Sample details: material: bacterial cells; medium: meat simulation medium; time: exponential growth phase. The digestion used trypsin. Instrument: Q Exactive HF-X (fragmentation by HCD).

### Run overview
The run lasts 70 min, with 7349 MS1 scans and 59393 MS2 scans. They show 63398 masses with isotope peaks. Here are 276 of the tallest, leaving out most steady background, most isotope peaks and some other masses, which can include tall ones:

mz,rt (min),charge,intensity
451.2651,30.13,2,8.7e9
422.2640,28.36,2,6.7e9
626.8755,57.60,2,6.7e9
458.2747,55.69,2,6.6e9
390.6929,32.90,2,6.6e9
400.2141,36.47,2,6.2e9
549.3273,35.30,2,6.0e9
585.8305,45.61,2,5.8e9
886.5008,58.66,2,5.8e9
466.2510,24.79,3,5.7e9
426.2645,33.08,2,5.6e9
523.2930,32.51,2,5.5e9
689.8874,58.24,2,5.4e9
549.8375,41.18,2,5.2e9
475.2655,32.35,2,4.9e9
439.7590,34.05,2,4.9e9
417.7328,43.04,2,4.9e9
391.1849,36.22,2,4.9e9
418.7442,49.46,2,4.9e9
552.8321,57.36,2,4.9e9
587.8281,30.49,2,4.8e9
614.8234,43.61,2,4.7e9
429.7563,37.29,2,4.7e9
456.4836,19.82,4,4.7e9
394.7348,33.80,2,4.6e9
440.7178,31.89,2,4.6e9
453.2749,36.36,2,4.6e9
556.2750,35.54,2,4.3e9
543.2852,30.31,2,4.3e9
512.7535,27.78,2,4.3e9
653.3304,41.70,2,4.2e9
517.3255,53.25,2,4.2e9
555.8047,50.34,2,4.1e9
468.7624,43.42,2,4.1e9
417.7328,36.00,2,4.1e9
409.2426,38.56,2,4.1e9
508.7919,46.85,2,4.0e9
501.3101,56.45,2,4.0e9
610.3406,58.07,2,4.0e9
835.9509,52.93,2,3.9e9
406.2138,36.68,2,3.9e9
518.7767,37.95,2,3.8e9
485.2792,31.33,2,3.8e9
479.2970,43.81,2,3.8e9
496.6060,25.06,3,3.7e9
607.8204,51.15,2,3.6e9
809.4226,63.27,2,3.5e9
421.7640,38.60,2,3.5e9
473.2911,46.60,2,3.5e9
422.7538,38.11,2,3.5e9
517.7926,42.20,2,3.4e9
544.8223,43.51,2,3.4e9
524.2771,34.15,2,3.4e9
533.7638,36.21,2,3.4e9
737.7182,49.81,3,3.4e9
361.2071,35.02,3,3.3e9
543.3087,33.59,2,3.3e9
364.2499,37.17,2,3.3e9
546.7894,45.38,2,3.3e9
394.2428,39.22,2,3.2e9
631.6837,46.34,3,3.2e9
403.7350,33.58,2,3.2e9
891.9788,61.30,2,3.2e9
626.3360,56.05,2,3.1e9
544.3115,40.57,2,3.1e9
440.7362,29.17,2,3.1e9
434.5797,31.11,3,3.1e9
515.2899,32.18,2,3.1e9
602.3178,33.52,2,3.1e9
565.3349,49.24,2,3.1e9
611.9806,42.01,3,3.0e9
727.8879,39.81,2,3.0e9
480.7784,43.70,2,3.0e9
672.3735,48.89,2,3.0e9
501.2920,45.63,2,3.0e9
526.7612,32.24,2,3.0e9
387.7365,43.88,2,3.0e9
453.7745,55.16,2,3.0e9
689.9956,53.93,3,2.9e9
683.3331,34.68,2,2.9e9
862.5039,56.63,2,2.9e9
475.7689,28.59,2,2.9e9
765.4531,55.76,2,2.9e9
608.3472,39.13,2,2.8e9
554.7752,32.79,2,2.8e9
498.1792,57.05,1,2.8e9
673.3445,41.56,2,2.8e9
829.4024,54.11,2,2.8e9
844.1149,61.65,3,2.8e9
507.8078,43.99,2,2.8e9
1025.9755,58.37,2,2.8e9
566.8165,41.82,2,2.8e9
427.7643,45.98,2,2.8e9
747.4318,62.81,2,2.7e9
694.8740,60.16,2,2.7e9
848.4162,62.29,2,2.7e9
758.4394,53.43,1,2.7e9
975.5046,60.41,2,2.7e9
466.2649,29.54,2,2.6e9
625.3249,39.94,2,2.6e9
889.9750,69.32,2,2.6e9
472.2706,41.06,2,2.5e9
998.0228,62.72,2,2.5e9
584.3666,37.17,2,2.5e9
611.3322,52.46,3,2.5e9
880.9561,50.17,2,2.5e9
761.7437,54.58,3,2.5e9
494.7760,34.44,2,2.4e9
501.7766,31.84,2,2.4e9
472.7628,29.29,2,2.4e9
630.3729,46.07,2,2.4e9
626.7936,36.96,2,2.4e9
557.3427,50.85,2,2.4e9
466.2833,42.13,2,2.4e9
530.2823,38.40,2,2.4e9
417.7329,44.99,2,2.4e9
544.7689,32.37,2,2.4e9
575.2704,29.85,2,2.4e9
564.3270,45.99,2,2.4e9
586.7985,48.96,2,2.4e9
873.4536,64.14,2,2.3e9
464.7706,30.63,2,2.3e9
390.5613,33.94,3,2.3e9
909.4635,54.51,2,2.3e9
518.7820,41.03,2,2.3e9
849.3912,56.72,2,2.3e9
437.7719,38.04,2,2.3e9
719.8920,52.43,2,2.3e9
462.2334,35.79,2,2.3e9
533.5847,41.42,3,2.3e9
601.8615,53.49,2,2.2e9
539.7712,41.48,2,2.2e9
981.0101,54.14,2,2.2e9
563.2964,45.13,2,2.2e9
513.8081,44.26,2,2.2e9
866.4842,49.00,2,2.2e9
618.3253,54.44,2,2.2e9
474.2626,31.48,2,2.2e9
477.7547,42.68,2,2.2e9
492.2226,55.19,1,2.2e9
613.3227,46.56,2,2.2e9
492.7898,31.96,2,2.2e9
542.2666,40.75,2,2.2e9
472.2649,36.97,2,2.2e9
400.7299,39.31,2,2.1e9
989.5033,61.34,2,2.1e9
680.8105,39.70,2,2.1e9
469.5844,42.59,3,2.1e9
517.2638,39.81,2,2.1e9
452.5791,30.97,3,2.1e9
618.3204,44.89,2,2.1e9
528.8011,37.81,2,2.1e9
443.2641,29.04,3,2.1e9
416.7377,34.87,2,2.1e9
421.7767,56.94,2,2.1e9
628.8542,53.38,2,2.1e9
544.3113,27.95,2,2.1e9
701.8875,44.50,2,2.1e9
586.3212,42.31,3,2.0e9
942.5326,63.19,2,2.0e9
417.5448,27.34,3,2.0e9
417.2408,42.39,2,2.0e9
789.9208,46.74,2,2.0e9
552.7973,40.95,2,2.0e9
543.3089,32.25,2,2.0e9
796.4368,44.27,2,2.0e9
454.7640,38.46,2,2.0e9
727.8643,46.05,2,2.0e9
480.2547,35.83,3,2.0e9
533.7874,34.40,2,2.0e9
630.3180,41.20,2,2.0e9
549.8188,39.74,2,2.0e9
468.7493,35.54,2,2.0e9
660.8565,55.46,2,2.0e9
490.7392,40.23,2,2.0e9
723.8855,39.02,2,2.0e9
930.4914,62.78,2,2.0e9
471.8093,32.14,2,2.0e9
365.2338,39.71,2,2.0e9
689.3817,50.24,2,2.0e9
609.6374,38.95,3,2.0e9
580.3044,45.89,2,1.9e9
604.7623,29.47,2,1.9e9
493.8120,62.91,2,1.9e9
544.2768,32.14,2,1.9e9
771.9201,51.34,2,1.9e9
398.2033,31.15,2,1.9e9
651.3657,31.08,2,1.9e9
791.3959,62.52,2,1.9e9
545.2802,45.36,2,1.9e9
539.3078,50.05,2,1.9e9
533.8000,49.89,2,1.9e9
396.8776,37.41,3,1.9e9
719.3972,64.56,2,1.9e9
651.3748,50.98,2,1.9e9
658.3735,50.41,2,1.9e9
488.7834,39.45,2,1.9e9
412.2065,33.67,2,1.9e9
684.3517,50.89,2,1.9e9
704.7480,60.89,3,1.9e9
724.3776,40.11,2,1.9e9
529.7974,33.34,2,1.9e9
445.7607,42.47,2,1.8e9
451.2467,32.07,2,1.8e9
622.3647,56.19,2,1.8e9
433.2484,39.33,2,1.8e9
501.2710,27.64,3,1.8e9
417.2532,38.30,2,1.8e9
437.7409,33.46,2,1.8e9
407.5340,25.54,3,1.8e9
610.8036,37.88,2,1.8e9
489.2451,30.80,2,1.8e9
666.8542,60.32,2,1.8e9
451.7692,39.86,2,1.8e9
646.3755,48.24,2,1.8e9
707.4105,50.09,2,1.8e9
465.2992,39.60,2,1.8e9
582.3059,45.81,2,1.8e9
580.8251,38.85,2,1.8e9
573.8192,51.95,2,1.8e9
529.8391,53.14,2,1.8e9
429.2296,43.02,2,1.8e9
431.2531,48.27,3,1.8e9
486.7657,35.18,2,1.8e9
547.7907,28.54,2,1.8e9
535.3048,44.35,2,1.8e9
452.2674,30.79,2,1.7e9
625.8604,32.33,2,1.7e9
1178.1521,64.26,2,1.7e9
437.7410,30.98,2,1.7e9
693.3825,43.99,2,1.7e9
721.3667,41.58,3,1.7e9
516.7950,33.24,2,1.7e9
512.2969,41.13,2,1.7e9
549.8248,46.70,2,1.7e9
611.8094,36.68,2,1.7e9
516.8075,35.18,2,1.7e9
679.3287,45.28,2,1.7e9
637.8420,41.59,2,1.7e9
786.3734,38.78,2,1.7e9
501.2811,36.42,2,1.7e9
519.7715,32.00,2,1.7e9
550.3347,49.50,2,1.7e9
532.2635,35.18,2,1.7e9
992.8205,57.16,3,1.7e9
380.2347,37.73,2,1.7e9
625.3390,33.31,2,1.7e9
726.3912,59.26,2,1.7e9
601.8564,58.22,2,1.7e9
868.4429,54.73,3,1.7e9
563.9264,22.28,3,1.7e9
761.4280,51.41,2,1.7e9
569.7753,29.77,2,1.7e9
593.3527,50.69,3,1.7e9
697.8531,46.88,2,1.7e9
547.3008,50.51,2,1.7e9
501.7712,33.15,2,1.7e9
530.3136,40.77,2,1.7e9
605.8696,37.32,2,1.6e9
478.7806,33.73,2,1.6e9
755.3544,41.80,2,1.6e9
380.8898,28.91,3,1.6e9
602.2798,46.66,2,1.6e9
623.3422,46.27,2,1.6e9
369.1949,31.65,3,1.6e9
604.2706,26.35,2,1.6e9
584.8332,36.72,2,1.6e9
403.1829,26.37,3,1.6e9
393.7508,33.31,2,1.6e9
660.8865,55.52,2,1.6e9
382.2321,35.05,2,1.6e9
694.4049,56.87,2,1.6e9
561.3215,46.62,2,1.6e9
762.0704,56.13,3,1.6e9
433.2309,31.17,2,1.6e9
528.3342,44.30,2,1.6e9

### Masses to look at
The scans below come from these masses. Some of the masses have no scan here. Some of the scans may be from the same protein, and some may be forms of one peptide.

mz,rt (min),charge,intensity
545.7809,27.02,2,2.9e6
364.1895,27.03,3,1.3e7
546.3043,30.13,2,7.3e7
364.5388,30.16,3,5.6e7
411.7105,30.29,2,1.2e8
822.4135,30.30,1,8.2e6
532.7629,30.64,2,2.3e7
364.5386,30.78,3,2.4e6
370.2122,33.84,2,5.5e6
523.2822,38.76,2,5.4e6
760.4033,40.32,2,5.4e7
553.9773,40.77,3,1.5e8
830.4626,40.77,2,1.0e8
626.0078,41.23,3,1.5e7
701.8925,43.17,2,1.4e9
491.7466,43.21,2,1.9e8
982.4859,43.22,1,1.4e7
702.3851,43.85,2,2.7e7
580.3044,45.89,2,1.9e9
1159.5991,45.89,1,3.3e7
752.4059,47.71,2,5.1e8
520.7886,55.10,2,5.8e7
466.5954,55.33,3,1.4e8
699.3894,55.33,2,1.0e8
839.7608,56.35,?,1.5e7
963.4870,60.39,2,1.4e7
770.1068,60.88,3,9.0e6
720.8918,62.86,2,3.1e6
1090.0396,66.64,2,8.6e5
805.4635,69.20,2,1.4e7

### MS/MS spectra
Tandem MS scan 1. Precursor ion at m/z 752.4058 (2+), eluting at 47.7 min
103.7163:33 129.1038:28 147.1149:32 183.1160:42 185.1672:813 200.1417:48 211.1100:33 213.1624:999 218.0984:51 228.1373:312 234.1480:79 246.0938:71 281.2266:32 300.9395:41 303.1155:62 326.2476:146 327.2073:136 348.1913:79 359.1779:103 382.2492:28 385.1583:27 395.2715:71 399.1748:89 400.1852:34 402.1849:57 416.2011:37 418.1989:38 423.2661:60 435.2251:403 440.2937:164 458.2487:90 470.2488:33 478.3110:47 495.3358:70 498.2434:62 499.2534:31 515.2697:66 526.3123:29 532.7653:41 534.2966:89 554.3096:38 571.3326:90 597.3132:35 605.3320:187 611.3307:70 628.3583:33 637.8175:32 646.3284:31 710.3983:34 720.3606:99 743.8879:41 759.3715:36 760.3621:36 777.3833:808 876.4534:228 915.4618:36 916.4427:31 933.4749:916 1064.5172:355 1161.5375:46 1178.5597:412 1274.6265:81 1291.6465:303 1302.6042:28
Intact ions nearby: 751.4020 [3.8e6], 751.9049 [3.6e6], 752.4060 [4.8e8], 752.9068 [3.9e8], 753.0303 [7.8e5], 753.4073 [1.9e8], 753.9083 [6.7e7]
Best hit: IVLNMGVGDAVSNSK
P(correct): 0.99
Marked peaks:
147.1149  y1
234.1480  y2
348.1913  y3
435.2251  y4
534.2966  y5
605.3320  y6
720.3606  y7
777.3833  y8
876.4534  y9
933.4749  y10
1064.5172  y11
532.7653  y11++
1178.5597  y12
1291.6465  y13
646.3284  y13++
213.1624  b2
326.2476  b3
440.2937  b4
571.3326  b5
628.3583  b6
129.1038  y1-H2O
418.1989  y4-NH3
759.3715  y8-H2O
760.3621  y8-NH3
915.4618  y10-H2O
916.4427  y10-NH3
1161.5375  y12-NH3
1274.6265  y13-NH3
637.8175  y13-NH3++
423.2661  b4-NH3
554.3096  b5-NH3
611.3307  b6-NH3
710.3983  b7-NH3
185.1672  a2
743.8879  p-NH3++
200.1417  internal LN-CO
218.0984  internal NM-CO
228.1373  internal LN
246.0938  internal NM
303.1155  internal NMG
327.2073  internal VLN
359.1779  internal LNM
402.1849  internal NMGV
416.2011  internal LNMG
458.2487  internal VLNM

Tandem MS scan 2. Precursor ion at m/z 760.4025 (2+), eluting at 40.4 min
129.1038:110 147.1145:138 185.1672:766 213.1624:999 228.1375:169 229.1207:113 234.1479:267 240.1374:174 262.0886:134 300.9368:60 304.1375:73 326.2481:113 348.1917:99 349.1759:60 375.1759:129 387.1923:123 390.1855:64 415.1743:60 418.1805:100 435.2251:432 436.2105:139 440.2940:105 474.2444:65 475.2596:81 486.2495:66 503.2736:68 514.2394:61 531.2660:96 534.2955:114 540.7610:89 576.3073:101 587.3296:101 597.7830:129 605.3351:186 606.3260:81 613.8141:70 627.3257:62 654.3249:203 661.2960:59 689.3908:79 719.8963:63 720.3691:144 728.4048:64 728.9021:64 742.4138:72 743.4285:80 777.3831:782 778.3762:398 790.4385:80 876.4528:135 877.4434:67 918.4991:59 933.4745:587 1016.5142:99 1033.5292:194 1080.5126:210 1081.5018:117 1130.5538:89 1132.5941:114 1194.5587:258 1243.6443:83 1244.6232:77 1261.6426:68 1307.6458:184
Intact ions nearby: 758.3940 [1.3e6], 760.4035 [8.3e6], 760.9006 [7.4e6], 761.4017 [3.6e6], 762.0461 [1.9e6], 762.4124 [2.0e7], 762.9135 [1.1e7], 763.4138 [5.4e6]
Relative to scan 1, this peptide measures about 15.99 Da heavier. Recurring here: scan 1's y2, y3, y4, y5, y6, y8, y9 and y10. Shifted by that mass, divided by the ion's charge: that scan's b5 to 587.3296, y11 to 1080.5126, y11++ to 540.7610, y12 to 1194.5587, y13 to 1307.6458.
Best hit: IVLNM(ox)GVGDAVSNSK
P(correct): 0.99
Marked peaks:
147.1145  y1
234.1479  y2
348.1917  y3
435.2251  y4
534.2955  y5
605.3351  y6
777.3831  y8
876.4528  y9
933.4745  y10
1080.5126  y11
540.7610  y11++
1194.5587  y12
597.7830  y12++
1307.6458  y13
654.3249  y13++
213.1624  b2
326.2481  b3
440.2940  b4
587.3296  b5
743.4285  b7
129.1038  y1-H2O
1016.5142  y11-CH4SO
1130.5538  y12-CH4SO
1243.6443  y13-CH4SO
627.3257  b6-NH3
185.1672  a2
728.4048  p-CH4SO++
228.1375  internal LN
262.0886  internal NM(ox)
304.1375  internal M(ox)GV
375.1759  internal LNM(ox)
418.1805  internal NM(ox)GV
474.2444  internal VLNM(ox)
728.9021  p-CH4SO++ isotope

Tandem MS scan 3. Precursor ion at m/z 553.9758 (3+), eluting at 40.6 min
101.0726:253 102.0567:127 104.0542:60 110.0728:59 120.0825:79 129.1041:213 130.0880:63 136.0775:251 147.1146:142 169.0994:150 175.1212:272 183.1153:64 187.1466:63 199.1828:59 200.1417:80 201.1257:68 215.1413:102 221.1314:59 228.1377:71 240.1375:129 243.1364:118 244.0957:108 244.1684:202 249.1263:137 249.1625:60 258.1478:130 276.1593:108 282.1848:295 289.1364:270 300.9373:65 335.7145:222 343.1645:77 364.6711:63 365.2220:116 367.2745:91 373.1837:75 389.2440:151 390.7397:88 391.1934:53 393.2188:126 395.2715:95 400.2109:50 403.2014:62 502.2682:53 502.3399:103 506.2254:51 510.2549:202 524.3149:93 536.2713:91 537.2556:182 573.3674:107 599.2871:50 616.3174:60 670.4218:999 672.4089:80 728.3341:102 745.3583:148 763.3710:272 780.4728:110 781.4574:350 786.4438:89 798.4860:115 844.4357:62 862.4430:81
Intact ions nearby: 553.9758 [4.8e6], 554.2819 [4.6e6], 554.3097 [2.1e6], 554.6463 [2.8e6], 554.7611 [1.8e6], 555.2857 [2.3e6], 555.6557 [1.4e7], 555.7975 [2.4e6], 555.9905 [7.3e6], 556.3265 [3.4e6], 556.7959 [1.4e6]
Best hit: EKYVNEVQPALIEK
P(correct): 0.99
Marked peaks:
147.1146  y1
276.1593  y2
389.2440  y3
573.3674  y5
670.4218  y6
335.7145  y6++
798.4860  y7
258.1478  b2
763.3710  b6
862.4430  b7
129.1041  y1-H2O
130.0880  y1-NH3
780.4728  y7-H2O
781.4574  y7-NH3
390.7397  y7-H2O++
240.1375  b2-H2O
403.2014  b3-H2O
502.2682  b4-H2O
616.3174  b5-H2O
745.3583  b6-H2O
373.1837  b6-H2O++
844.4357  b7-H2O
102.0567  a1
393.2188  a3
169.0994  internal PA
200.1417  internal VQ-CO
215.1413  internal IE-CO
228.1377  internal VQ
243.1364  internal IE
244.0957  internal NE
282.1848  internal PAL
343.1645  internal VNE
395.2715  internal PALI
524.3149  internal PALIE
101.0726  imm. Q
136.0775  imm. Y

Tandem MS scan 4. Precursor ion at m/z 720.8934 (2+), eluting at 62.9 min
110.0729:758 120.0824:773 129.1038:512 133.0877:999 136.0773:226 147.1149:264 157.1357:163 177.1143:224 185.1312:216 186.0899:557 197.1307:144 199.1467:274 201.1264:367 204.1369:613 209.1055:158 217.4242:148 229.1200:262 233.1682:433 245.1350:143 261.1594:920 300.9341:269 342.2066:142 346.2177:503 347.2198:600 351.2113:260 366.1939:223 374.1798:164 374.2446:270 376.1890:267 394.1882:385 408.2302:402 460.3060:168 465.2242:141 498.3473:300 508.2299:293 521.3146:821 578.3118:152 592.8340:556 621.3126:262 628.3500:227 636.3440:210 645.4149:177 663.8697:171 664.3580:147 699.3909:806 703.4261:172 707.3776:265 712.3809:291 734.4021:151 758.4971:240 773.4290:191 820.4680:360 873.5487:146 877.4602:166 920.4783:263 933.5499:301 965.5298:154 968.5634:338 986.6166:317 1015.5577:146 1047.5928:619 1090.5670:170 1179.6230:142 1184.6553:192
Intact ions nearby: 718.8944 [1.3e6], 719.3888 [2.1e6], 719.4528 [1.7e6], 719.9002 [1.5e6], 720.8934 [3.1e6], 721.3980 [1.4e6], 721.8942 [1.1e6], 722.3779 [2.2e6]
Best hit: (carb)-AAAHNILADLGFGK
P(correct): 0.85
Next best: none of these (prob. 0.15)
Marked peaks:
147.1149  y1
204.1369  y2
351.2113  y3
408.2302  y4
521.3146  y5
636.3440  y6
707.3776  y7
820.4680  y8
933.5499  y9
1047.5928  y10
1184.6553  y11
592.8340  y11++
628.3500  y12++
663.8697  y13++
186.0899  b2
394.1882  b4
508.2299  b5
621.3126  b6
734.4021  b7
920.4783  b9
1090.5670  b11
129.1038  y1-H2O
1015.5577  b10-H2O
366.1939  a4
712.3809  p-NH3++
157.1357  internal LA-CO
185.1312  internal LA
201.1264  internal DL-CO
209.1055  internal AH
229.1200  internal DL
110.0729  imm. H
120.0824  imm. F

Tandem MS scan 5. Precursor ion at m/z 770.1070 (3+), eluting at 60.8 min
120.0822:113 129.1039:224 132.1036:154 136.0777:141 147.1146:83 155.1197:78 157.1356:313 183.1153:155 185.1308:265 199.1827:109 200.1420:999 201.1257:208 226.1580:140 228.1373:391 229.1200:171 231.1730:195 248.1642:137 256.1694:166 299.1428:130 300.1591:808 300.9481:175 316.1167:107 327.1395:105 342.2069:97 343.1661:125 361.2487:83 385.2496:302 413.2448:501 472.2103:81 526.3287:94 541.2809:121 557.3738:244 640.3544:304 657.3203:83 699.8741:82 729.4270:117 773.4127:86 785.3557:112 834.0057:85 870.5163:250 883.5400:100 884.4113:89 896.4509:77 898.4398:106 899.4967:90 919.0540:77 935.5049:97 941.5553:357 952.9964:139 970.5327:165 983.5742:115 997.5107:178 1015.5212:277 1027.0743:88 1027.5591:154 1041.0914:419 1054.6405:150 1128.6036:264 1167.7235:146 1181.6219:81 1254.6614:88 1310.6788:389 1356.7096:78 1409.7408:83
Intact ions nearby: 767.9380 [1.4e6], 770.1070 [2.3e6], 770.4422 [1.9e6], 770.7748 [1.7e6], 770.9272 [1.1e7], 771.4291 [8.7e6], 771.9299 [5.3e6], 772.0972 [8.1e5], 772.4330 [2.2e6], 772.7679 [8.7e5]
Best hit: NLDEAVEELKLIAGQQPVITK
P(correct): 0.99
Marked peaks:
147.1146  y1
248.1642  y2
361.2487  y3
557.3738  y5
870.5163  y8
941.5553  y9
1054.6405  y10
1167.7235  y11
834.0057  y15++
883.5400  y16++
919.0540  y17++
983.5742  y18++
1041.0914  y19++
228.1373  b2
343.1661  b3
472.2103  b4
129.1039  y1-H2O
200.1420  a2
316.1167  internal DEA
Looks chimeric with: ALDIIDEPKWEVL (2+, m/z 770.93): y1 132.1036, b2 185.1308, y2 231.1730, b3 300.1591, b4 413.2448, b5 526.3287, y8 1015.5212, y9 1128.6036, b11 1310.6788

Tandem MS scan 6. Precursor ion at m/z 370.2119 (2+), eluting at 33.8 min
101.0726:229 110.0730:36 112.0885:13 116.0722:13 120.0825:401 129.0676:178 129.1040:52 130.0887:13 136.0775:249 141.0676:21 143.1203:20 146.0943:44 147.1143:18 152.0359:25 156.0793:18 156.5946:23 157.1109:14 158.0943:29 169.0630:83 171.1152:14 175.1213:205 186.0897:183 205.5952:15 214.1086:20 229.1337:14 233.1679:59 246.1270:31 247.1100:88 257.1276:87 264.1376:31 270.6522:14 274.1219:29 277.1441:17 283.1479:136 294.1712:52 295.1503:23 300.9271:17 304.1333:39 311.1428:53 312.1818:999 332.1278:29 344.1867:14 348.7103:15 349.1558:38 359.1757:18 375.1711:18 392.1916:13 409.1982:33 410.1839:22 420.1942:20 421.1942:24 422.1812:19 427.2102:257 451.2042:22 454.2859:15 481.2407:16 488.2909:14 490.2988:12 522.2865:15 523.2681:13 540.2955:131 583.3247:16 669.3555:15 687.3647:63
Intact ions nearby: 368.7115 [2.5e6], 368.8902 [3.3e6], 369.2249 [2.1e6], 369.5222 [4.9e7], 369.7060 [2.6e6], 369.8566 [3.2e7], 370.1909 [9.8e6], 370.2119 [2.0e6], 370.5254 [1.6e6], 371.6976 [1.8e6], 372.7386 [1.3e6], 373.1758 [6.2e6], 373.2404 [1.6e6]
Best hit: no confident match

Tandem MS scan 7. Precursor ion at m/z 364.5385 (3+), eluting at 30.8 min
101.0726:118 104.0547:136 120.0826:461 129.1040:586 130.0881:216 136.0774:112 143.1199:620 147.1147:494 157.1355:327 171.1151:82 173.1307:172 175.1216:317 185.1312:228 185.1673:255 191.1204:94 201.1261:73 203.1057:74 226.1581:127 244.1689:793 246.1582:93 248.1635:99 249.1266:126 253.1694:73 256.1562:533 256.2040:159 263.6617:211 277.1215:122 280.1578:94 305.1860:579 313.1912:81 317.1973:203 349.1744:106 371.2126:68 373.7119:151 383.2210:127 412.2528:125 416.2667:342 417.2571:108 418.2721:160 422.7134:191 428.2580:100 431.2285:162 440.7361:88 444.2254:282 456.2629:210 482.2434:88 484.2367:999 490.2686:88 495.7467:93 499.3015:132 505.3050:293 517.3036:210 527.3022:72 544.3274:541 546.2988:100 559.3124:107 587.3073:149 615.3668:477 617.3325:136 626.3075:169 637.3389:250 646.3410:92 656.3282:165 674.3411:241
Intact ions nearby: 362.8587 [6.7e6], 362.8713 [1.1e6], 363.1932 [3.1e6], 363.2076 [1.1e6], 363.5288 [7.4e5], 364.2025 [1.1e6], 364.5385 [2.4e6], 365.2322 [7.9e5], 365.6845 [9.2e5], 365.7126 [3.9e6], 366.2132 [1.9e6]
Best hit: LREGMSIGTK
P(correct): 0.99
Marked peaks:
147.1147  y1
248.1635  y2
305.1860  y3
418.2721  y4
505.3050  y5
456.2629  b4
587.3073  b5
674.3411  b6
129.1040  y1-H2O
130.0881  y1-NH3
201.1261  y4-NH3++
253.1694  b2-NH3
191.1204  b3-H2O++
656.3282  b6-H2O
559.3124  a5
646.3410  a6
104.0547  imm. M

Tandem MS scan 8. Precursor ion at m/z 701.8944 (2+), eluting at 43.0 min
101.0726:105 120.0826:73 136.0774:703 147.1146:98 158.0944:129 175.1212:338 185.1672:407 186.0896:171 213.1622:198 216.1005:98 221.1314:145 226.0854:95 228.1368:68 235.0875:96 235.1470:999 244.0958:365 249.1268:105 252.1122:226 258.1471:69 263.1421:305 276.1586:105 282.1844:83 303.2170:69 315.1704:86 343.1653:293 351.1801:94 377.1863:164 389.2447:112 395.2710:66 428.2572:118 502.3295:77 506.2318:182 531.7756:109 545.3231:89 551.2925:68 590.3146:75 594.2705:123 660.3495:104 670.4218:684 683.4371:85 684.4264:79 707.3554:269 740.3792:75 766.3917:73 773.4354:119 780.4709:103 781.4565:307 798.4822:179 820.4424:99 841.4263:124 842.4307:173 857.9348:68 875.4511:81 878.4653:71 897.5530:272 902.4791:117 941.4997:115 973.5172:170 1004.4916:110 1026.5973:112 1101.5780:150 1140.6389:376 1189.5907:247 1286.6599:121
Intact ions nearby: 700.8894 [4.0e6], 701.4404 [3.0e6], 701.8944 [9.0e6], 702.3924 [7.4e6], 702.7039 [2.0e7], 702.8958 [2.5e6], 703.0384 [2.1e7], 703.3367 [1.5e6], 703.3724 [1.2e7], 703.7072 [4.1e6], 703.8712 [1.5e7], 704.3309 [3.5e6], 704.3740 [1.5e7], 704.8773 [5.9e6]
Relative to scan 3, this peptide measures about 257.13 Da lighter. The peaks in common include that scan's y1, y2, y3, y6 and y7. Shifted by that mass: scan 3's b6 to 506.2318 (b4 here).
Best hit: YVNEVQPALIEK
P(correct): 0.99
Marked peaks:
147.1146  y1
276.1586  y2
389.2447  y3
502.3295  y4
670.4218  y6
798.4822  y7
897.5530  y8
1026.5973  y9
1140.6389  y10
263.1421  b2
377.1863  b3
506.2318  b4
258.1471  y2-H2O
780.4709  y7-H2O
781.4565  y7-NH3
235.1470  a2
216.1005  internal NE-CO
226.0854  internal NE-H2O
228.1368  internal VQ
244.0958  internal NE
282.1844  internal PAL
343.1653  internal VNE
395.2710  internal PALI
101.0726  imm. Q
136.0774  imm. Y

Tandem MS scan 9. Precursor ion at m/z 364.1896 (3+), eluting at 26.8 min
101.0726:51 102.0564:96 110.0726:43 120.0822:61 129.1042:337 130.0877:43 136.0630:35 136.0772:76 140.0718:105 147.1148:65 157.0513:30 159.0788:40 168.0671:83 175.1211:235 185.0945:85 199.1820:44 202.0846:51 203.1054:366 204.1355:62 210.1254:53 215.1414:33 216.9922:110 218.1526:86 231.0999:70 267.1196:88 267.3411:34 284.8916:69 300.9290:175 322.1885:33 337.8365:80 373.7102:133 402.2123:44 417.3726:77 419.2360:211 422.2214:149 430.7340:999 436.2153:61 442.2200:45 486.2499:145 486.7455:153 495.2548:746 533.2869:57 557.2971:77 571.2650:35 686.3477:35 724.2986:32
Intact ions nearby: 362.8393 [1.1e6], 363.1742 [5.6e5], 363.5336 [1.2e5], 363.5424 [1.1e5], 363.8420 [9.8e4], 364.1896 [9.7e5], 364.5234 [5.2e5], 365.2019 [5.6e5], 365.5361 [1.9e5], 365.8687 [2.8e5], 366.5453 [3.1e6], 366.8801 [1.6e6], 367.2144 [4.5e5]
Best hit: TENGRNPFR
P(correct): 0.99
Marked peaks:
175.1211  y1
322.1885  y2
210.1254  y3++
533.2869  y4
373.7102  y6++
430.7340  y7++
495.2548  y8++
231.0999  b2
402.2123  y3-NH3
422.2214  y7-NH3++
486.2499  y8-H2O++
486.7455  y8-NH3++
203.1054  a2
442.2200  internal NGRN
102.0564  imm. E
120.0822  imm. F

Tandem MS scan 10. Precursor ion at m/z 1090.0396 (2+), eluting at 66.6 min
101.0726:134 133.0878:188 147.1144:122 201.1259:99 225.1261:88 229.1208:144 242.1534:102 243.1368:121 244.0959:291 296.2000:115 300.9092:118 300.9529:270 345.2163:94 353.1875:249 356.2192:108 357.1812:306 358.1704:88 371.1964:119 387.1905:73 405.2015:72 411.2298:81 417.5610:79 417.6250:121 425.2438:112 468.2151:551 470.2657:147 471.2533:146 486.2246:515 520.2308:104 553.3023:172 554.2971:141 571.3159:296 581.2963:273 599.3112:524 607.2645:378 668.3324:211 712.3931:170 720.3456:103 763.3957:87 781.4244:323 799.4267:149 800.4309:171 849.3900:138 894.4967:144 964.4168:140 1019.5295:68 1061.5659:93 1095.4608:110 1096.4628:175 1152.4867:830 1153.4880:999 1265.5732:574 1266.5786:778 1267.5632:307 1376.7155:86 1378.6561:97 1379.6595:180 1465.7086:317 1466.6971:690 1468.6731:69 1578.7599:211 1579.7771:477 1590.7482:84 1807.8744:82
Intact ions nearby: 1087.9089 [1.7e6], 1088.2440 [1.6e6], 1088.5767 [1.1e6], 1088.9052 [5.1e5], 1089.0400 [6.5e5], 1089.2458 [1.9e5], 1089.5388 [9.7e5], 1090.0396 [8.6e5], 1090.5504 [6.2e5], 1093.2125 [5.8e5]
Best hit: no reliable match

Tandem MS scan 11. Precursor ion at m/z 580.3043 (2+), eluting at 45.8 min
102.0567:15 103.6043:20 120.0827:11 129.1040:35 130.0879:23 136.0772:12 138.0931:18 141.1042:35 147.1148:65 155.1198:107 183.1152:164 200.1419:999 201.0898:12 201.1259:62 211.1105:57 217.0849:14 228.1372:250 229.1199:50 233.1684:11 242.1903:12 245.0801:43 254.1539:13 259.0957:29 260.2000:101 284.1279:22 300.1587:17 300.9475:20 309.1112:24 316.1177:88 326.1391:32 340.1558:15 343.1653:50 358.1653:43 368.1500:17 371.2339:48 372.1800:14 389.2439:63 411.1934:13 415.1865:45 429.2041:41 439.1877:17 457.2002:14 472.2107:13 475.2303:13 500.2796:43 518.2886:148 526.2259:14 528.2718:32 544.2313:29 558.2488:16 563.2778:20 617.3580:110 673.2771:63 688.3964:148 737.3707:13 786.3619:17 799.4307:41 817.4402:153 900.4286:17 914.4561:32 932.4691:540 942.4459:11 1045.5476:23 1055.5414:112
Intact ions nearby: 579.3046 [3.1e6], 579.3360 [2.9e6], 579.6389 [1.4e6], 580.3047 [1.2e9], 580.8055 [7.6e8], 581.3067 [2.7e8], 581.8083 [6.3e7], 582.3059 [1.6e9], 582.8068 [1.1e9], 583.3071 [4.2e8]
Relative to scan 5, this peptide measures about 1148.71 Da lighter. The peaks in common include scan 5's b2, b3, b4 and y1.
Best hit: NLDEAVEELK
P(correct): 0.99
Marked peaks:
147.1148  y1
260.2000  y2
389.2439  y3
518.2886  y4
617.3580  y5
688.3964  y6
817.4402  y7
932.4691  y8
1045.5476  y9
228.1372  b2
343.1653  b3
472.2107  b4
129.1040  y1-H2O
130.0879  y1-NH3
242.1903  y2-H2O
371.2339  y3-H2O
500.2796  y4-H2O
799.4307  y7-H2O
914.4561  y8-H2O
211.1105  b2-NH3
326.1391  b3-NH3
526.2259  b5-NH3
200.1419  a2
201.0898  internal EA
201.1259  internal LD-CO
217.0849  internal DE-CO
229.1199  internal LD
245.0801  internal DE
259.0957  internal EE
300.1587  internal EAV
316.1177  internal DEA
340.1558  internal LDE-H2O
358.1653  internal LDE
372.1800  internal EEL
415.1865  internal DEAV
429.2041  internal LDEA
102.0567  imm. E

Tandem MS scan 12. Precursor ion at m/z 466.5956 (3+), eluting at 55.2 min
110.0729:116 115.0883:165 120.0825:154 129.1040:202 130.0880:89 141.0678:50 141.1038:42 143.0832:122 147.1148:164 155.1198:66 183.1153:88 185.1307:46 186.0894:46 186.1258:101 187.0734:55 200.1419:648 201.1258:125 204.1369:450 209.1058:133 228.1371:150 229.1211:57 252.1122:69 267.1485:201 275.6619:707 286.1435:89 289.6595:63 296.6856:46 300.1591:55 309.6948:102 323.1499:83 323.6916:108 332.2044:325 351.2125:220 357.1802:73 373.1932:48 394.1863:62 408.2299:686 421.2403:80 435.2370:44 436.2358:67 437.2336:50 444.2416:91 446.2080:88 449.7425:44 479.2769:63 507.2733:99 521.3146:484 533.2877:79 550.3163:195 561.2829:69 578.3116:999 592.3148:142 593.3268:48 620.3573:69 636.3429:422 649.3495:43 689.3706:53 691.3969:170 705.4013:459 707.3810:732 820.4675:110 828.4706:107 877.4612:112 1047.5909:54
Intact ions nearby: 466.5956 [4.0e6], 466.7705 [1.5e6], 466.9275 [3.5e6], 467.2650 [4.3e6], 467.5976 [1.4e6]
Relative to scan 4, the neutral mass is about 43.01 Da lighter. Shared peaks include scan 4's y1, y2, y4, y5, y6, y7, y8 and y10. Shifted by that mass: that scan's b2 to 143.0832, b6 to 578.3116, b7 to 691.3969, b9 to 877.4612.
Best hit: AAAHNILADLGFGK
P(correct): 0.99
Marked peaks:
147.1148  y1
204.1369  y2
408.2299  y4
521.3146  y5
636.3429  y6
707.3810  y7
820.4675  y8
1047.5909  y10
143.0832  b2
578.3116  b6
289.6595  b6++
691.3969  b7
877.4612  b9
129.1040  y1-H2O
130.0880  y1-NH3
689.3706  y7-H2O
561.2829  b6-NH3
115.0883  a2
186.1258  a3
550.3163  a6
185.1307  internal LA
187.0734  internal AD
200.1419  internal NI-CO
201.1258  internal DL-CO
209.1058  internal AH
228.1371  internal NI
229.1211  internal DL
252.1122  internal HN
286.1435  internal DLG
300.1591  internal LAD
323.1499  internal AHN
357.1802  internal ADLG
394.1863  internal AAHN
436.2358  internal AHNI
110.0729  imm. H
120.0825  imm. F

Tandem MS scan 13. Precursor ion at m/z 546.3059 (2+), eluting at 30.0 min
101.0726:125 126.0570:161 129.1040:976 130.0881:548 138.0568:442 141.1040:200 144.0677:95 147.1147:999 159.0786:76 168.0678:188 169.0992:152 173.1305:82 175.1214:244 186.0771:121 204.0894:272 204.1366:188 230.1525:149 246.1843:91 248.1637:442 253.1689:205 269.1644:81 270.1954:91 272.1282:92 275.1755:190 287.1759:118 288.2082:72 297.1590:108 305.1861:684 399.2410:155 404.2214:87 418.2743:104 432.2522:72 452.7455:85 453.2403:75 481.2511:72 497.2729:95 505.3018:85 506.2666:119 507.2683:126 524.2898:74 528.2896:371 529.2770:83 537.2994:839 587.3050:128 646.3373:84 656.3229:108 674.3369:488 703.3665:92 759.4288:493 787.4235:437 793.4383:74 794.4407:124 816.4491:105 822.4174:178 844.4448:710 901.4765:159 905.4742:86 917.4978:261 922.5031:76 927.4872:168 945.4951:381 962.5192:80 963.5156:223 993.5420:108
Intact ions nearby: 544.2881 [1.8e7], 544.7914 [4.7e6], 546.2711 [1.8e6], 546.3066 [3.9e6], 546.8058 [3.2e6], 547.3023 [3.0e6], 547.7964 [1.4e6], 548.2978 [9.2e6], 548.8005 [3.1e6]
The same neutral mass as scan 7, in a different charge state. The peaks in common include scan 7's b5, b6, y1, y2, y3, y4 and y5.
Best hit: LREGMSIGTK
P(correct): 0.99
Marked peaks:
147.1147  y1
248.1637  y2
305.1861  y3
418.2743  y4
505.3018  y5
822.4174  y8
270.1954  b2
399.2410  b3
587.3050  b5
674.3369  b6
787.4235  b7
844.4448  b8
945.4951  b9
129.1040  y1-H2O
130.0881  y1-NH3
230.1525  y2-H2O
287.1759  y3-H2O
481.2511  y9-NH3++
253.1689  b2-NH3
656.3229  b6-H2O
927.4872  b9-H2O
759.4288  a7
816.4491  a8
917.4978  a9
537.2994  p-H2O++
159.0786  internal GT

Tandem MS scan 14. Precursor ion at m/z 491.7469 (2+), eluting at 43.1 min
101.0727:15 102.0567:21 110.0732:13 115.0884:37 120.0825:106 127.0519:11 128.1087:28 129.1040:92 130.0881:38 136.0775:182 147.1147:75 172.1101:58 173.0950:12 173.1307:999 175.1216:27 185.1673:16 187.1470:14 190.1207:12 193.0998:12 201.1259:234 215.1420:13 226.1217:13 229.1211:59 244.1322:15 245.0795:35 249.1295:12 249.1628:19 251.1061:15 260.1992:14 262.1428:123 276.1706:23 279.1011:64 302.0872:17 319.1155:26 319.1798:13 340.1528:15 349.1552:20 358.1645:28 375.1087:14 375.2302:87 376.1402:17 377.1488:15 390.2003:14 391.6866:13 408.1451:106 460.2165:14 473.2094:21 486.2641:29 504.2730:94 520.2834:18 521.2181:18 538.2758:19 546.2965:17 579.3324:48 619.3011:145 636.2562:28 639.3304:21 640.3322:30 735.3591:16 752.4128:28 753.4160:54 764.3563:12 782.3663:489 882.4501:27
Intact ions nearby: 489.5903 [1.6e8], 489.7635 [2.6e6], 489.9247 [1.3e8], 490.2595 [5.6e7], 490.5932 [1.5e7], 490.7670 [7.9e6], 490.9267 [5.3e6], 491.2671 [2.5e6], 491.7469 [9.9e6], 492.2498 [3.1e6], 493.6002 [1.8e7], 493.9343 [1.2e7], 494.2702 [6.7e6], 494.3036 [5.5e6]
Best hit: SLYDELDK
P(correct): 0.99
Marked peaks:
147.1147  y1
262.1428  y2
375.2302  y3
504.2730  y4
619.3011  y5
782.3663  y6
391.6866  y6++
201.1259  b2
129.1040  y1-H2O
130.0881  y1-NH3
244.1322  y2-H2O
486.2641  y4-H2O
764.3563  y6-H2O
173.1307  a2
229.1211  internal LD
245.0795  internal DE
251.1061  internal YD-CO
279.1011  internal YD
340.1528  internal DEL-H2O
358.1645  internal DEL
408.1451  internal YDE
102.0567  imm. E
136.0775  imm. Y

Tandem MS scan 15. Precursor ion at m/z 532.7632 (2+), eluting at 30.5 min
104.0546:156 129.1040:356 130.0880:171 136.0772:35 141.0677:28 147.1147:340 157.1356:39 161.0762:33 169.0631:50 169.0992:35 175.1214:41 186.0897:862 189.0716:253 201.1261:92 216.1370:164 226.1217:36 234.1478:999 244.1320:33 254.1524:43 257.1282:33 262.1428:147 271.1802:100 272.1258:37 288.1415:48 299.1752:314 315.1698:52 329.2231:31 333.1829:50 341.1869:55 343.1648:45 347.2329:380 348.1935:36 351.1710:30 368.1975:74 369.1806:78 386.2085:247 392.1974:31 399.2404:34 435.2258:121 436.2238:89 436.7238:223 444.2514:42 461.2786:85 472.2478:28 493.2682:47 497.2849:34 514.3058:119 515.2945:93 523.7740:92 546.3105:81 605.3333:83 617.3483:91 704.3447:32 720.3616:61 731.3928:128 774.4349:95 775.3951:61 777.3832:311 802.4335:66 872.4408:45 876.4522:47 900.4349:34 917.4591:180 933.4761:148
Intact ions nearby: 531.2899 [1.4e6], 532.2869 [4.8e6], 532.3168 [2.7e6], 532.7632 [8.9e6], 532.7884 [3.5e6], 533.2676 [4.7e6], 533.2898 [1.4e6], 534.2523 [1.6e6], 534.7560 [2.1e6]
Against scan 1, this peptide measures about 439.29 Da lighter. Recurring here: that scan's y2, y3, y4, y6, y7, y8, y9 and y10. Shifted by that mass: that scan's b6 to 189.0716 (b2 here).
Best hit: MGVGDAVSNSK
P(correct): 0.99
Marked peaks:
147.1147  y1
234.1478  y2
348.1935  y3
435.2258  y4
605.3333  y6
720.3616  y7
777.3832  y8
876.4522  y9
933.4761  y10
189.0716  b2
288.1415  b3
129.1040  y1-H2O
130.0880  y1-NH3
216.1370  y2-H2O
161.0762  a2
272.1258  internal VGD
343.1648  internal VGDA
104.0546  imm. M

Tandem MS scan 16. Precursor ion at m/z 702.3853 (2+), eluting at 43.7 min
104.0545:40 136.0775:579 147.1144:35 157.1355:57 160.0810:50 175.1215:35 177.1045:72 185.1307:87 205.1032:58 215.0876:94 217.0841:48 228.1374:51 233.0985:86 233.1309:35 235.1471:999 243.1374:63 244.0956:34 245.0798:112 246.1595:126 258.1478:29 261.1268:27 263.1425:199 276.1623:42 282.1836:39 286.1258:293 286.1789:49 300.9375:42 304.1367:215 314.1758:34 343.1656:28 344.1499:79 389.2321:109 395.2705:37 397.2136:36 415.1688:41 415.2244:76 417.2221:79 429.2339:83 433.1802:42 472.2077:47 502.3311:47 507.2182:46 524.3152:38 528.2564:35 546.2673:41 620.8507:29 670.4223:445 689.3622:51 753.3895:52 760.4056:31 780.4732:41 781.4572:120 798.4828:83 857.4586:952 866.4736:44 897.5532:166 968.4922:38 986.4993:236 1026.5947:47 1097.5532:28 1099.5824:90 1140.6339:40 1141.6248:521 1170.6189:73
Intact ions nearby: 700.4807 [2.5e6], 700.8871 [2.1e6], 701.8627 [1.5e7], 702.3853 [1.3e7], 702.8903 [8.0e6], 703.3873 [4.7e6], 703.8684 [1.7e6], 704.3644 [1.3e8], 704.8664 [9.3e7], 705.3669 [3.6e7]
Against scan 8, the neutral mass is about 0.98 Da heavier. Shared peaks include that scan's b2, y1, y2, y4, y6, y7, y8 and y9. Shifted by that mass: scan 8's b4 to 507.2182, y10 to 1141.6248.
Best hit: YVN(deam)EVQPALIEK
P(correct): 0.99
Marked peaks:
147.1144  y1
276.1623  y2
502.3311  y4
670.4223  y6
798.4828  y7
897.5532  y8
1026.5947  y9
1141.6248  y10
620.8507  y11++
263.1425  b2
507.2182  b4
258.1478  y2-H2O
780.4732  y7-H2O
781.4572  y7-NH3
235.1471  a2
157.1355  internal AL-CO
185.1307  internal AL
217.0841  internal N(deam)E-CO
228.1374  internal VQ
243.1374  internal IE
245.0798  internal N(deam)E
282.1836  internal PAL
344.1499  internal VN(deam)E
395.2705  internal PALI
472.2077  internal N(deam)EVQ
524.3152  internal PALIE
136.0775  imm. Y

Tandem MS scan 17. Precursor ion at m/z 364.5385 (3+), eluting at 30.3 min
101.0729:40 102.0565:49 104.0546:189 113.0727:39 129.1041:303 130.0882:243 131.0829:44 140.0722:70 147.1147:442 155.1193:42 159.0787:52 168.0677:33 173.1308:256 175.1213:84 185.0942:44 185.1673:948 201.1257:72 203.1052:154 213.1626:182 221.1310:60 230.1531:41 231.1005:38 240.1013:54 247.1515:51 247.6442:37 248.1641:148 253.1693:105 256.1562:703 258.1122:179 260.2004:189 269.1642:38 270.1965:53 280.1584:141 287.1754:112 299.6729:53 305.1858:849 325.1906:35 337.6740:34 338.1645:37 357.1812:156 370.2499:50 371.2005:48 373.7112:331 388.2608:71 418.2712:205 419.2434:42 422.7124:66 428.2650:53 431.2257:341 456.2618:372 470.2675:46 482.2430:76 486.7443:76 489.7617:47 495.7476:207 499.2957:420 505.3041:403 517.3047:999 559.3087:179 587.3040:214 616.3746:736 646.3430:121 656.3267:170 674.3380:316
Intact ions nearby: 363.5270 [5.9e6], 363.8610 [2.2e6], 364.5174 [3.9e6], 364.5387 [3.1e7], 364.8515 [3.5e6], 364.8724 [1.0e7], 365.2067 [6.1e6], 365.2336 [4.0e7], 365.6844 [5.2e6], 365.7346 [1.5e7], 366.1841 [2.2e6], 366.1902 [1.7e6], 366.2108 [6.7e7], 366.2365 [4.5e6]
The same precursor as scan 7 and at about the same time. Shared peaks include scan 7's b4, b5, b6, y1, y2, y3, y4 and y5.
Best hit: LREGMSIGTK
P(correct): 0.99
Marked peaks:
147.1147  y1
248.1641  y2
305.1858  y3
418.2712  y4
505.3041  y5
489.7617  y9++
270.1965  b2
456.2618  b4
587.3040  b5
674.3380  b6
337.6740  b6++
129.1041  y1-H2O
130.0882  y1-NH3
230.1531  y2-H2O
287.1754  y3-H2O
201.1257  y4-NH3++
253.1693  b2-NH3
656.3267  b6-H2O
428.2650  a4
559.3087  a5
646.3430  a6
102.0565  imm. E
104.0546  imm. M

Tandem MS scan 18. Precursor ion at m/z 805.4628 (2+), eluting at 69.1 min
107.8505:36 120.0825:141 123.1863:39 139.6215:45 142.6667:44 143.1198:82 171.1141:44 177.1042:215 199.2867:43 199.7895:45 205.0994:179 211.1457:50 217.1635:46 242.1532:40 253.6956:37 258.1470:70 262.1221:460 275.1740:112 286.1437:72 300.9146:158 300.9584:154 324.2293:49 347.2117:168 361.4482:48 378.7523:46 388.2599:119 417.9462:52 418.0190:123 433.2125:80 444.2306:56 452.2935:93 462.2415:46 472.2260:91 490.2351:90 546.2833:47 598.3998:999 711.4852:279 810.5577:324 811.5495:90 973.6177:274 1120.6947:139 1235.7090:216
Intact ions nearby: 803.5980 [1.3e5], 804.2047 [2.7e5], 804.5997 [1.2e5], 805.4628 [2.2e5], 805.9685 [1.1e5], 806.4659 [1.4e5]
Best hit: GFGLDFYVIPLLQK
P(correct): 0.99
Marked peaks:
275.1740  y2
388.2599  y3
598.3998  y5
711.4852  y6
810.5577  y7
973.6177  y8
1120.6947  y9
1235.7090  y10
205.0994  b2
262.1221  b3
490.2351  b5
258.1470  y2-NH3
472.2260  b5-H2O
177.1042  a2
462.2415  a5
143.1198  internal GL-CO
171.1141  internal GL
211.1457  internal IP
242.1532  internal LQ
286.1437  internal GLD
324.2293  internal IPL
433.2125  internal FGLD
452.2935  internal PLLQ
120.0825  imm. F

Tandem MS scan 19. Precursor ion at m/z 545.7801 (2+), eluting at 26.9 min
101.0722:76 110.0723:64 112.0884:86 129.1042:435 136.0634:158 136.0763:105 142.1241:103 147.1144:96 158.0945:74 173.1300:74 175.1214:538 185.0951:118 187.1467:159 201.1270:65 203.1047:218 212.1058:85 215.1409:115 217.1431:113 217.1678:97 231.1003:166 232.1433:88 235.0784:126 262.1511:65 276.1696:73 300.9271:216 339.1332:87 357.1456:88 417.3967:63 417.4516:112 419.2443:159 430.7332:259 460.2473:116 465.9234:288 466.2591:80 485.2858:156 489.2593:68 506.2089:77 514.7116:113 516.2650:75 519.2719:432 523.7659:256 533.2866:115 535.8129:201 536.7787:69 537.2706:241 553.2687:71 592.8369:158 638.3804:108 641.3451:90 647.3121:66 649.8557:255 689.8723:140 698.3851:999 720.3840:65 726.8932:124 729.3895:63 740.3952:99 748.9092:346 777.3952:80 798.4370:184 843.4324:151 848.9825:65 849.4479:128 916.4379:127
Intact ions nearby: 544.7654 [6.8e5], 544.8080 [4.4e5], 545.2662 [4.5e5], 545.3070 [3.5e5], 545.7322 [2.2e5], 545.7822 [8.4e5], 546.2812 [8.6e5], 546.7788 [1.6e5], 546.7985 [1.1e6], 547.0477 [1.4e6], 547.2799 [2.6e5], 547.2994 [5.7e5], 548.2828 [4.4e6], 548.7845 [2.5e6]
The same neutral mass as scan 9, at another charge and at about the same time. Shared peaks include scan 9's b2, y1, y4 and y7++.
Best hit: TENGRNPFR
P(correct): 0.95
Marked peaks:
175.1214  y1
419.2443  y3
533.2866  y4
430.7332  y7++
231.1003  b2
916.4379  b8
158.0945  y1-NH3
516.2650  y4-NH3
729.3895  y6-NH3
843.4324  y7-NH3
203.1047  a2
536.7787  p-H2O++
537.2706  p-NH3++
112.0884  imm. R-NH3

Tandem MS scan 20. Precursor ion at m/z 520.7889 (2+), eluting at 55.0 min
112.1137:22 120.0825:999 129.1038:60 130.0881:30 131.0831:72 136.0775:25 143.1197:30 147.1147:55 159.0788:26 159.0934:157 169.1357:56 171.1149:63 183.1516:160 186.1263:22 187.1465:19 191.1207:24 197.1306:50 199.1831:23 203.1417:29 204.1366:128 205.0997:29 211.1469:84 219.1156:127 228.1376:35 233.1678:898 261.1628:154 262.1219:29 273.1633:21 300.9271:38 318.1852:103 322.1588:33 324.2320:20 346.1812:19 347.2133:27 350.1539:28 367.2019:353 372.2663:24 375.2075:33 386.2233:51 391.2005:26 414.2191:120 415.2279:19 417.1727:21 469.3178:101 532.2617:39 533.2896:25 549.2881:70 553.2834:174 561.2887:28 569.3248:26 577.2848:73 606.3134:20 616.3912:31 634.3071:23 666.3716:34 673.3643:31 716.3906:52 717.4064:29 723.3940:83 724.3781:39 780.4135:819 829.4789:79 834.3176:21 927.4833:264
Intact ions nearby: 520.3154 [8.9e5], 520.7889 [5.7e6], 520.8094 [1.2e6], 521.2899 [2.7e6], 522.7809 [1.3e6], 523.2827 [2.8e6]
Best hit: LFGGLWYGK
P(correct): 0.99
Marked peaks:
147.1147  y1
204.1366  y2
367.2019  y3
553.2834  y4
666.3716  y5
723.3940  y6
780.4135  y7
927.4833  y8
261.1628  b2
318.1852  b3
375.2075  b4
129.1038  y1-H2O
130.0881  y1-NH3
186.1263  y2-H2O
233.1678  a2
347.2133  a4
143.1197  internal GL-CO
171.1149  internal GL
205.0997  internal FG
228.1376  internal GGL
262.1219  internal FGG
322.1588  internal WY-CO
350.1539  internal WY
414.2191  internal GGLW
120.0825  imm. F
136.0775  imm. Y
159.0934  imm. W

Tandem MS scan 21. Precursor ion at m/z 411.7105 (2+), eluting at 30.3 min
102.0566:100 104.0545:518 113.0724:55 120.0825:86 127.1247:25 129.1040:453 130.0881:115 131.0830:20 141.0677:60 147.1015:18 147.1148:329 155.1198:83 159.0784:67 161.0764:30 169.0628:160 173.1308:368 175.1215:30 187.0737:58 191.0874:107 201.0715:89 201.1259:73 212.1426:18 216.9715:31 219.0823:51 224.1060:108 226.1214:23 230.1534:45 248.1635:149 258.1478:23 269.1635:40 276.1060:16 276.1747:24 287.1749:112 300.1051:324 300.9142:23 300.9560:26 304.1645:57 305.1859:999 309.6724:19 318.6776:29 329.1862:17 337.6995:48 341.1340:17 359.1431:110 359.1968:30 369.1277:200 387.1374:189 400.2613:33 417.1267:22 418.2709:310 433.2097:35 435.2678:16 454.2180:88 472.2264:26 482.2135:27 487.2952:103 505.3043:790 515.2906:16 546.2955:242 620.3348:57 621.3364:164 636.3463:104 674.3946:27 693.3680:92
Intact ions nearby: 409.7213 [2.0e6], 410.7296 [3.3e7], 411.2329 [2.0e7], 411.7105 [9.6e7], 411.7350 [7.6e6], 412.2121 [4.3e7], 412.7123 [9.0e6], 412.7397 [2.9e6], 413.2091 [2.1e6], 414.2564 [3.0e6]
Against scan 7, the neutral mass is about 269.19 Da lighter. The peaks in common include scan 7's y1, y2, y3, y4 and y5. Moved by the same mass: that scan's b4 to 187.0737 (b2 here).
Best hit: EGMSIGTK
P(correct): 0.98
Marked peaks:
147.1148  y1
248.1635  y2
305.1859  y3
418.2709  y4
505.3043  y5
636.3463  y6
318.6776  y6++
693.3680  y7
187.0737  b2
129.1040  y1-H2O
130.0881  y1-NH3
230.1534  y2-H2O
287.1749  y3-H2O
400.2613  y4-H2O
201.1259  y4-NH3++
487.2952  y5-H2O
309.6724  y6-H2O++
169.0628  b2-H2O
300.1051  b3-H2O
387.1374  b4-H2O
102.0566  a1
159.0784  a2
191.0874  internal MS-CO
201.0715  internal MS-H2O
219.0823  internal MS
258.1478  internal SIG
276.1060  internal GMS
359.1968  internal SIGT
104.0545  imm. M

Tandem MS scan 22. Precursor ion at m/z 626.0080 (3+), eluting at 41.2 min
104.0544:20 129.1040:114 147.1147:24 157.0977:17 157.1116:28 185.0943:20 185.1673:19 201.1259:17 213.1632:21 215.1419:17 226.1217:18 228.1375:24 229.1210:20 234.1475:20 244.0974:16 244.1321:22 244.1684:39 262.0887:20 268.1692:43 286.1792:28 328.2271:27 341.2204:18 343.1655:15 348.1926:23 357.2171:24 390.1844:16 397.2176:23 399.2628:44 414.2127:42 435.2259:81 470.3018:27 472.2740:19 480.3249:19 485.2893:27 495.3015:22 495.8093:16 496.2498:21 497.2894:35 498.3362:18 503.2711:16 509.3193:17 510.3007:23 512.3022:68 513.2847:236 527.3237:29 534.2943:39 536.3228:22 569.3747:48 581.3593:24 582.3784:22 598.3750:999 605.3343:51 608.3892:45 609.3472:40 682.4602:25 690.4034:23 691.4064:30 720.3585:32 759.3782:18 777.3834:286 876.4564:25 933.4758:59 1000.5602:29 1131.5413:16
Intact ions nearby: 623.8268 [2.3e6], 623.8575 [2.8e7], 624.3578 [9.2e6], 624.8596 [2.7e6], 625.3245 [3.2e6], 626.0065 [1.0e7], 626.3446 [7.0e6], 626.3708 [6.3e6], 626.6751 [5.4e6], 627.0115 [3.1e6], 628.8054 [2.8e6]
Relative to scan 2, this peptide measures about 356.21 Da heavier. Recurring here: scan 2's y2, y3, y4, y5, y6, y8, y9 and y10. Shifted by that mass: that scan's b2 to 569.3747 (b5 here), b3 to 682.4602 (b6 here).
Best hit: IDKIVLNM(ox)GVGDAVSNSK
P(correct): 0.99
Marked peaks:
147.1147  y1
234.1475  y2
348.1926  y3
435.2259  y4
534.2943  y5
605.3343  y6
720.3585  y7
777.3834  y8
876.4564  y9
933.4758  y10
229.1210  b2
357.2171  b3
470.3018  b4
569.3747  b5
682.4602  b6
472.2740  b8++
1000.5602  b9
129.1040  y1-H2O
759.3782  y8-H2O
201.1259  a2
244.0974  internal GDA
343.1655  internal VGDA
104.0544  imm. M

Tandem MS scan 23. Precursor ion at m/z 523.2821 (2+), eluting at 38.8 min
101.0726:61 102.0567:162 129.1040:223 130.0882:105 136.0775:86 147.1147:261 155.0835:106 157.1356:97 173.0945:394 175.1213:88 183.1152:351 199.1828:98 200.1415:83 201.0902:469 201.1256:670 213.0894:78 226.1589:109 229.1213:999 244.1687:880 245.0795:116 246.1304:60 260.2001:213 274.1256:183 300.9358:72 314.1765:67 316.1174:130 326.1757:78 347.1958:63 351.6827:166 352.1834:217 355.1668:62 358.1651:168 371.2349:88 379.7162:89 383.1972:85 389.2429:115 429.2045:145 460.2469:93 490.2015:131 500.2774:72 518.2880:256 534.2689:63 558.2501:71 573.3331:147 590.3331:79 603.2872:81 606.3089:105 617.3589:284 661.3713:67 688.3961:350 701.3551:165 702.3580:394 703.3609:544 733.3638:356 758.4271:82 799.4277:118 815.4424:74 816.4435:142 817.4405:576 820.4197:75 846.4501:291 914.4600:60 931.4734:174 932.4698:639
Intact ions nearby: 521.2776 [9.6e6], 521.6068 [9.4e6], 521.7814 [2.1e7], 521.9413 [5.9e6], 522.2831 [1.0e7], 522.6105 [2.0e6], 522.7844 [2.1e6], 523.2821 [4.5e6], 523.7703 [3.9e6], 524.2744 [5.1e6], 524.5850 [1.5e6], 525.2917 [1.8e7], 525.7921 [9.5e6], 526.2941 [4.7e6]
Against scan 11, this peptide measures about 114.04 Da lighter. The peaks in common include scan 11's y1, y2, y3, y4, y5, y6, y7 and y8. Shifted by that mass: scan 11's b3 to 229.1213 (b2 here), b4 to 358.1651 (b3 here).
Best hit: LDEAVEELK
P(correct): 0.99
Marked peaks:
147.1147  y1
260.2001  y2
389.2429  y3
518.2880  y4
617.3589  y5
688.3961  y6
817.4405  y7
932.4698  y8
229.1213  b2
358.1651  b3
429.2045  b4
129.1040  y1-H2O
130.0882  y1-NH3
371.2349  y3-H2O
500.2774  y4-H2O
799.4277  y7-H2O
914.4600  y8-H2O
201.1256  a2
316.1174  internal DEA
102.0567  imm. E

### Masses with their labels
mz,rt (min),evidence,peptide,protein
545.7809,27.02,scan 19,TENGRNPFR,NADH:ubiquinone reductase (non-electrogenic) (A0A9Q3SWG9)
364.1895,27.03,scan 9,TENGRNPFR,NADH:ubiquinone reductase (non-electrogenic) (A0A9Q3SWG9)
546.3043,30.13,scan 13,LREGMSIGTK,rplE
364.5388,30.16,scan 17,LREGMSIGTK,rplE
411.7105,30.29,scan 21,EGMSIGTK,rplE
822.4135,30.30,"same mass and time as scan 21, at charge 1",EGMSIGTK,rplE
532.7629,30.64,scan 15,MGVGDAVSNSK,rplE
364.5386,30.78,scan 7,LREGMSIGTK,rplE
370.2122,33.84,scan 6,unlabelled,-
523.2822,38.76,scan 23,LDEAVEELK,rplE
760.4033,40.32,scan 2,IVLNM(ox)GVGDAVSNSK,rplE
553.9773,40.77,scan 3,EKYVNEVQPALIEK,rplE
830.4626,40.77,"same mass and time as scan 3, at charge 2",EKYVNEVQPALIEK,rplE
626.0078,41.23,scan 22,IDKIVLNM(ox)GVGDAVSNSK,rplE
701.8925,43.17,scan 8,YVNEVQPALIEK,rplE
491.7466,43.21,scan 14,SLYDELDK,NADH:ubiquinone reductase (non-electrogenic) (A0A9Q3SWG9)
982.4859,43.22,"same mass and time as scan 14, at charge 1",SLYDELDK,NADH:ubiquinone reductase (non-electrogenic) (A0A9Q3SWG9)
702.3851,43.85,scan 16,YVN(deam)EVQPALIEK,rplE
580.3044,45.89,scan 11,NLDEAVEELK,rplE
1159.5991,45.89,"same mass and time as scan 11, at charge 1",NLDEAVEELK,rplE
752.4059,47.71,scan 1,IVLNMGVGDAVSNSK,rplE
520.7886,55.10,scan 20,LFGGLWYGK,NADH:ubiquinone reductase (non-electrogenic) (A0A9Q3SWG9)
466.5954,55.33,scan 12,AAAHNILADLGFGK,NADH:ubiquinone reductase (non-electrogenic) (A0A9Q3SWG9)
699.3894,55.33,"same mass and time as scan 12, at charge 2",AAAHNILADLGFGK,NADH:ubiquinone reductase (non-electrogenic) (A0A9Q3SWG9)
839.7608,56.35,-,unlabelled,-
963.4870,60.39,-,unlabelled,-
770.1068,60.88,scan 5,NLDEAVEELKLIAGQQPVITK,rplE
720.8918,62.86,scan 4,(carb)-AAAHNILADLGFGK,NADH:ubiquinone reductase (non-electrogenic) (A0A9Q3SWG9)
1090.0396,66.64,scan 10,unlabelled,-
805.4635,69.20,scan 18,GFGLDFYVIPLLQK,NADH:ubiquinone reductase (non-electrogenic) (A0A9Q3SWG9)

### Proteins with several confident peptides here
- Scans 1, 2, 3, 5, 7, 8, 11, 13, 15, 16, 17, 21, 22 and 23: 10 peptides of Large ribosomal subunit protein uL5 (rplE, A0A9Q3SXN8). These scans cover residues 7-20, 32-70 and 80-89 of its 180 residues.
- Scans 4, 9, 12, 14, 18, 19 and 20: 5 peptides of NADH:ubiquinone reductase (non-electrogenic) (C122C_0225, A0A9Q3SWG9). These scans cover residues 333-346, 414-422, 524-546 and 549-556 of its 556 residues.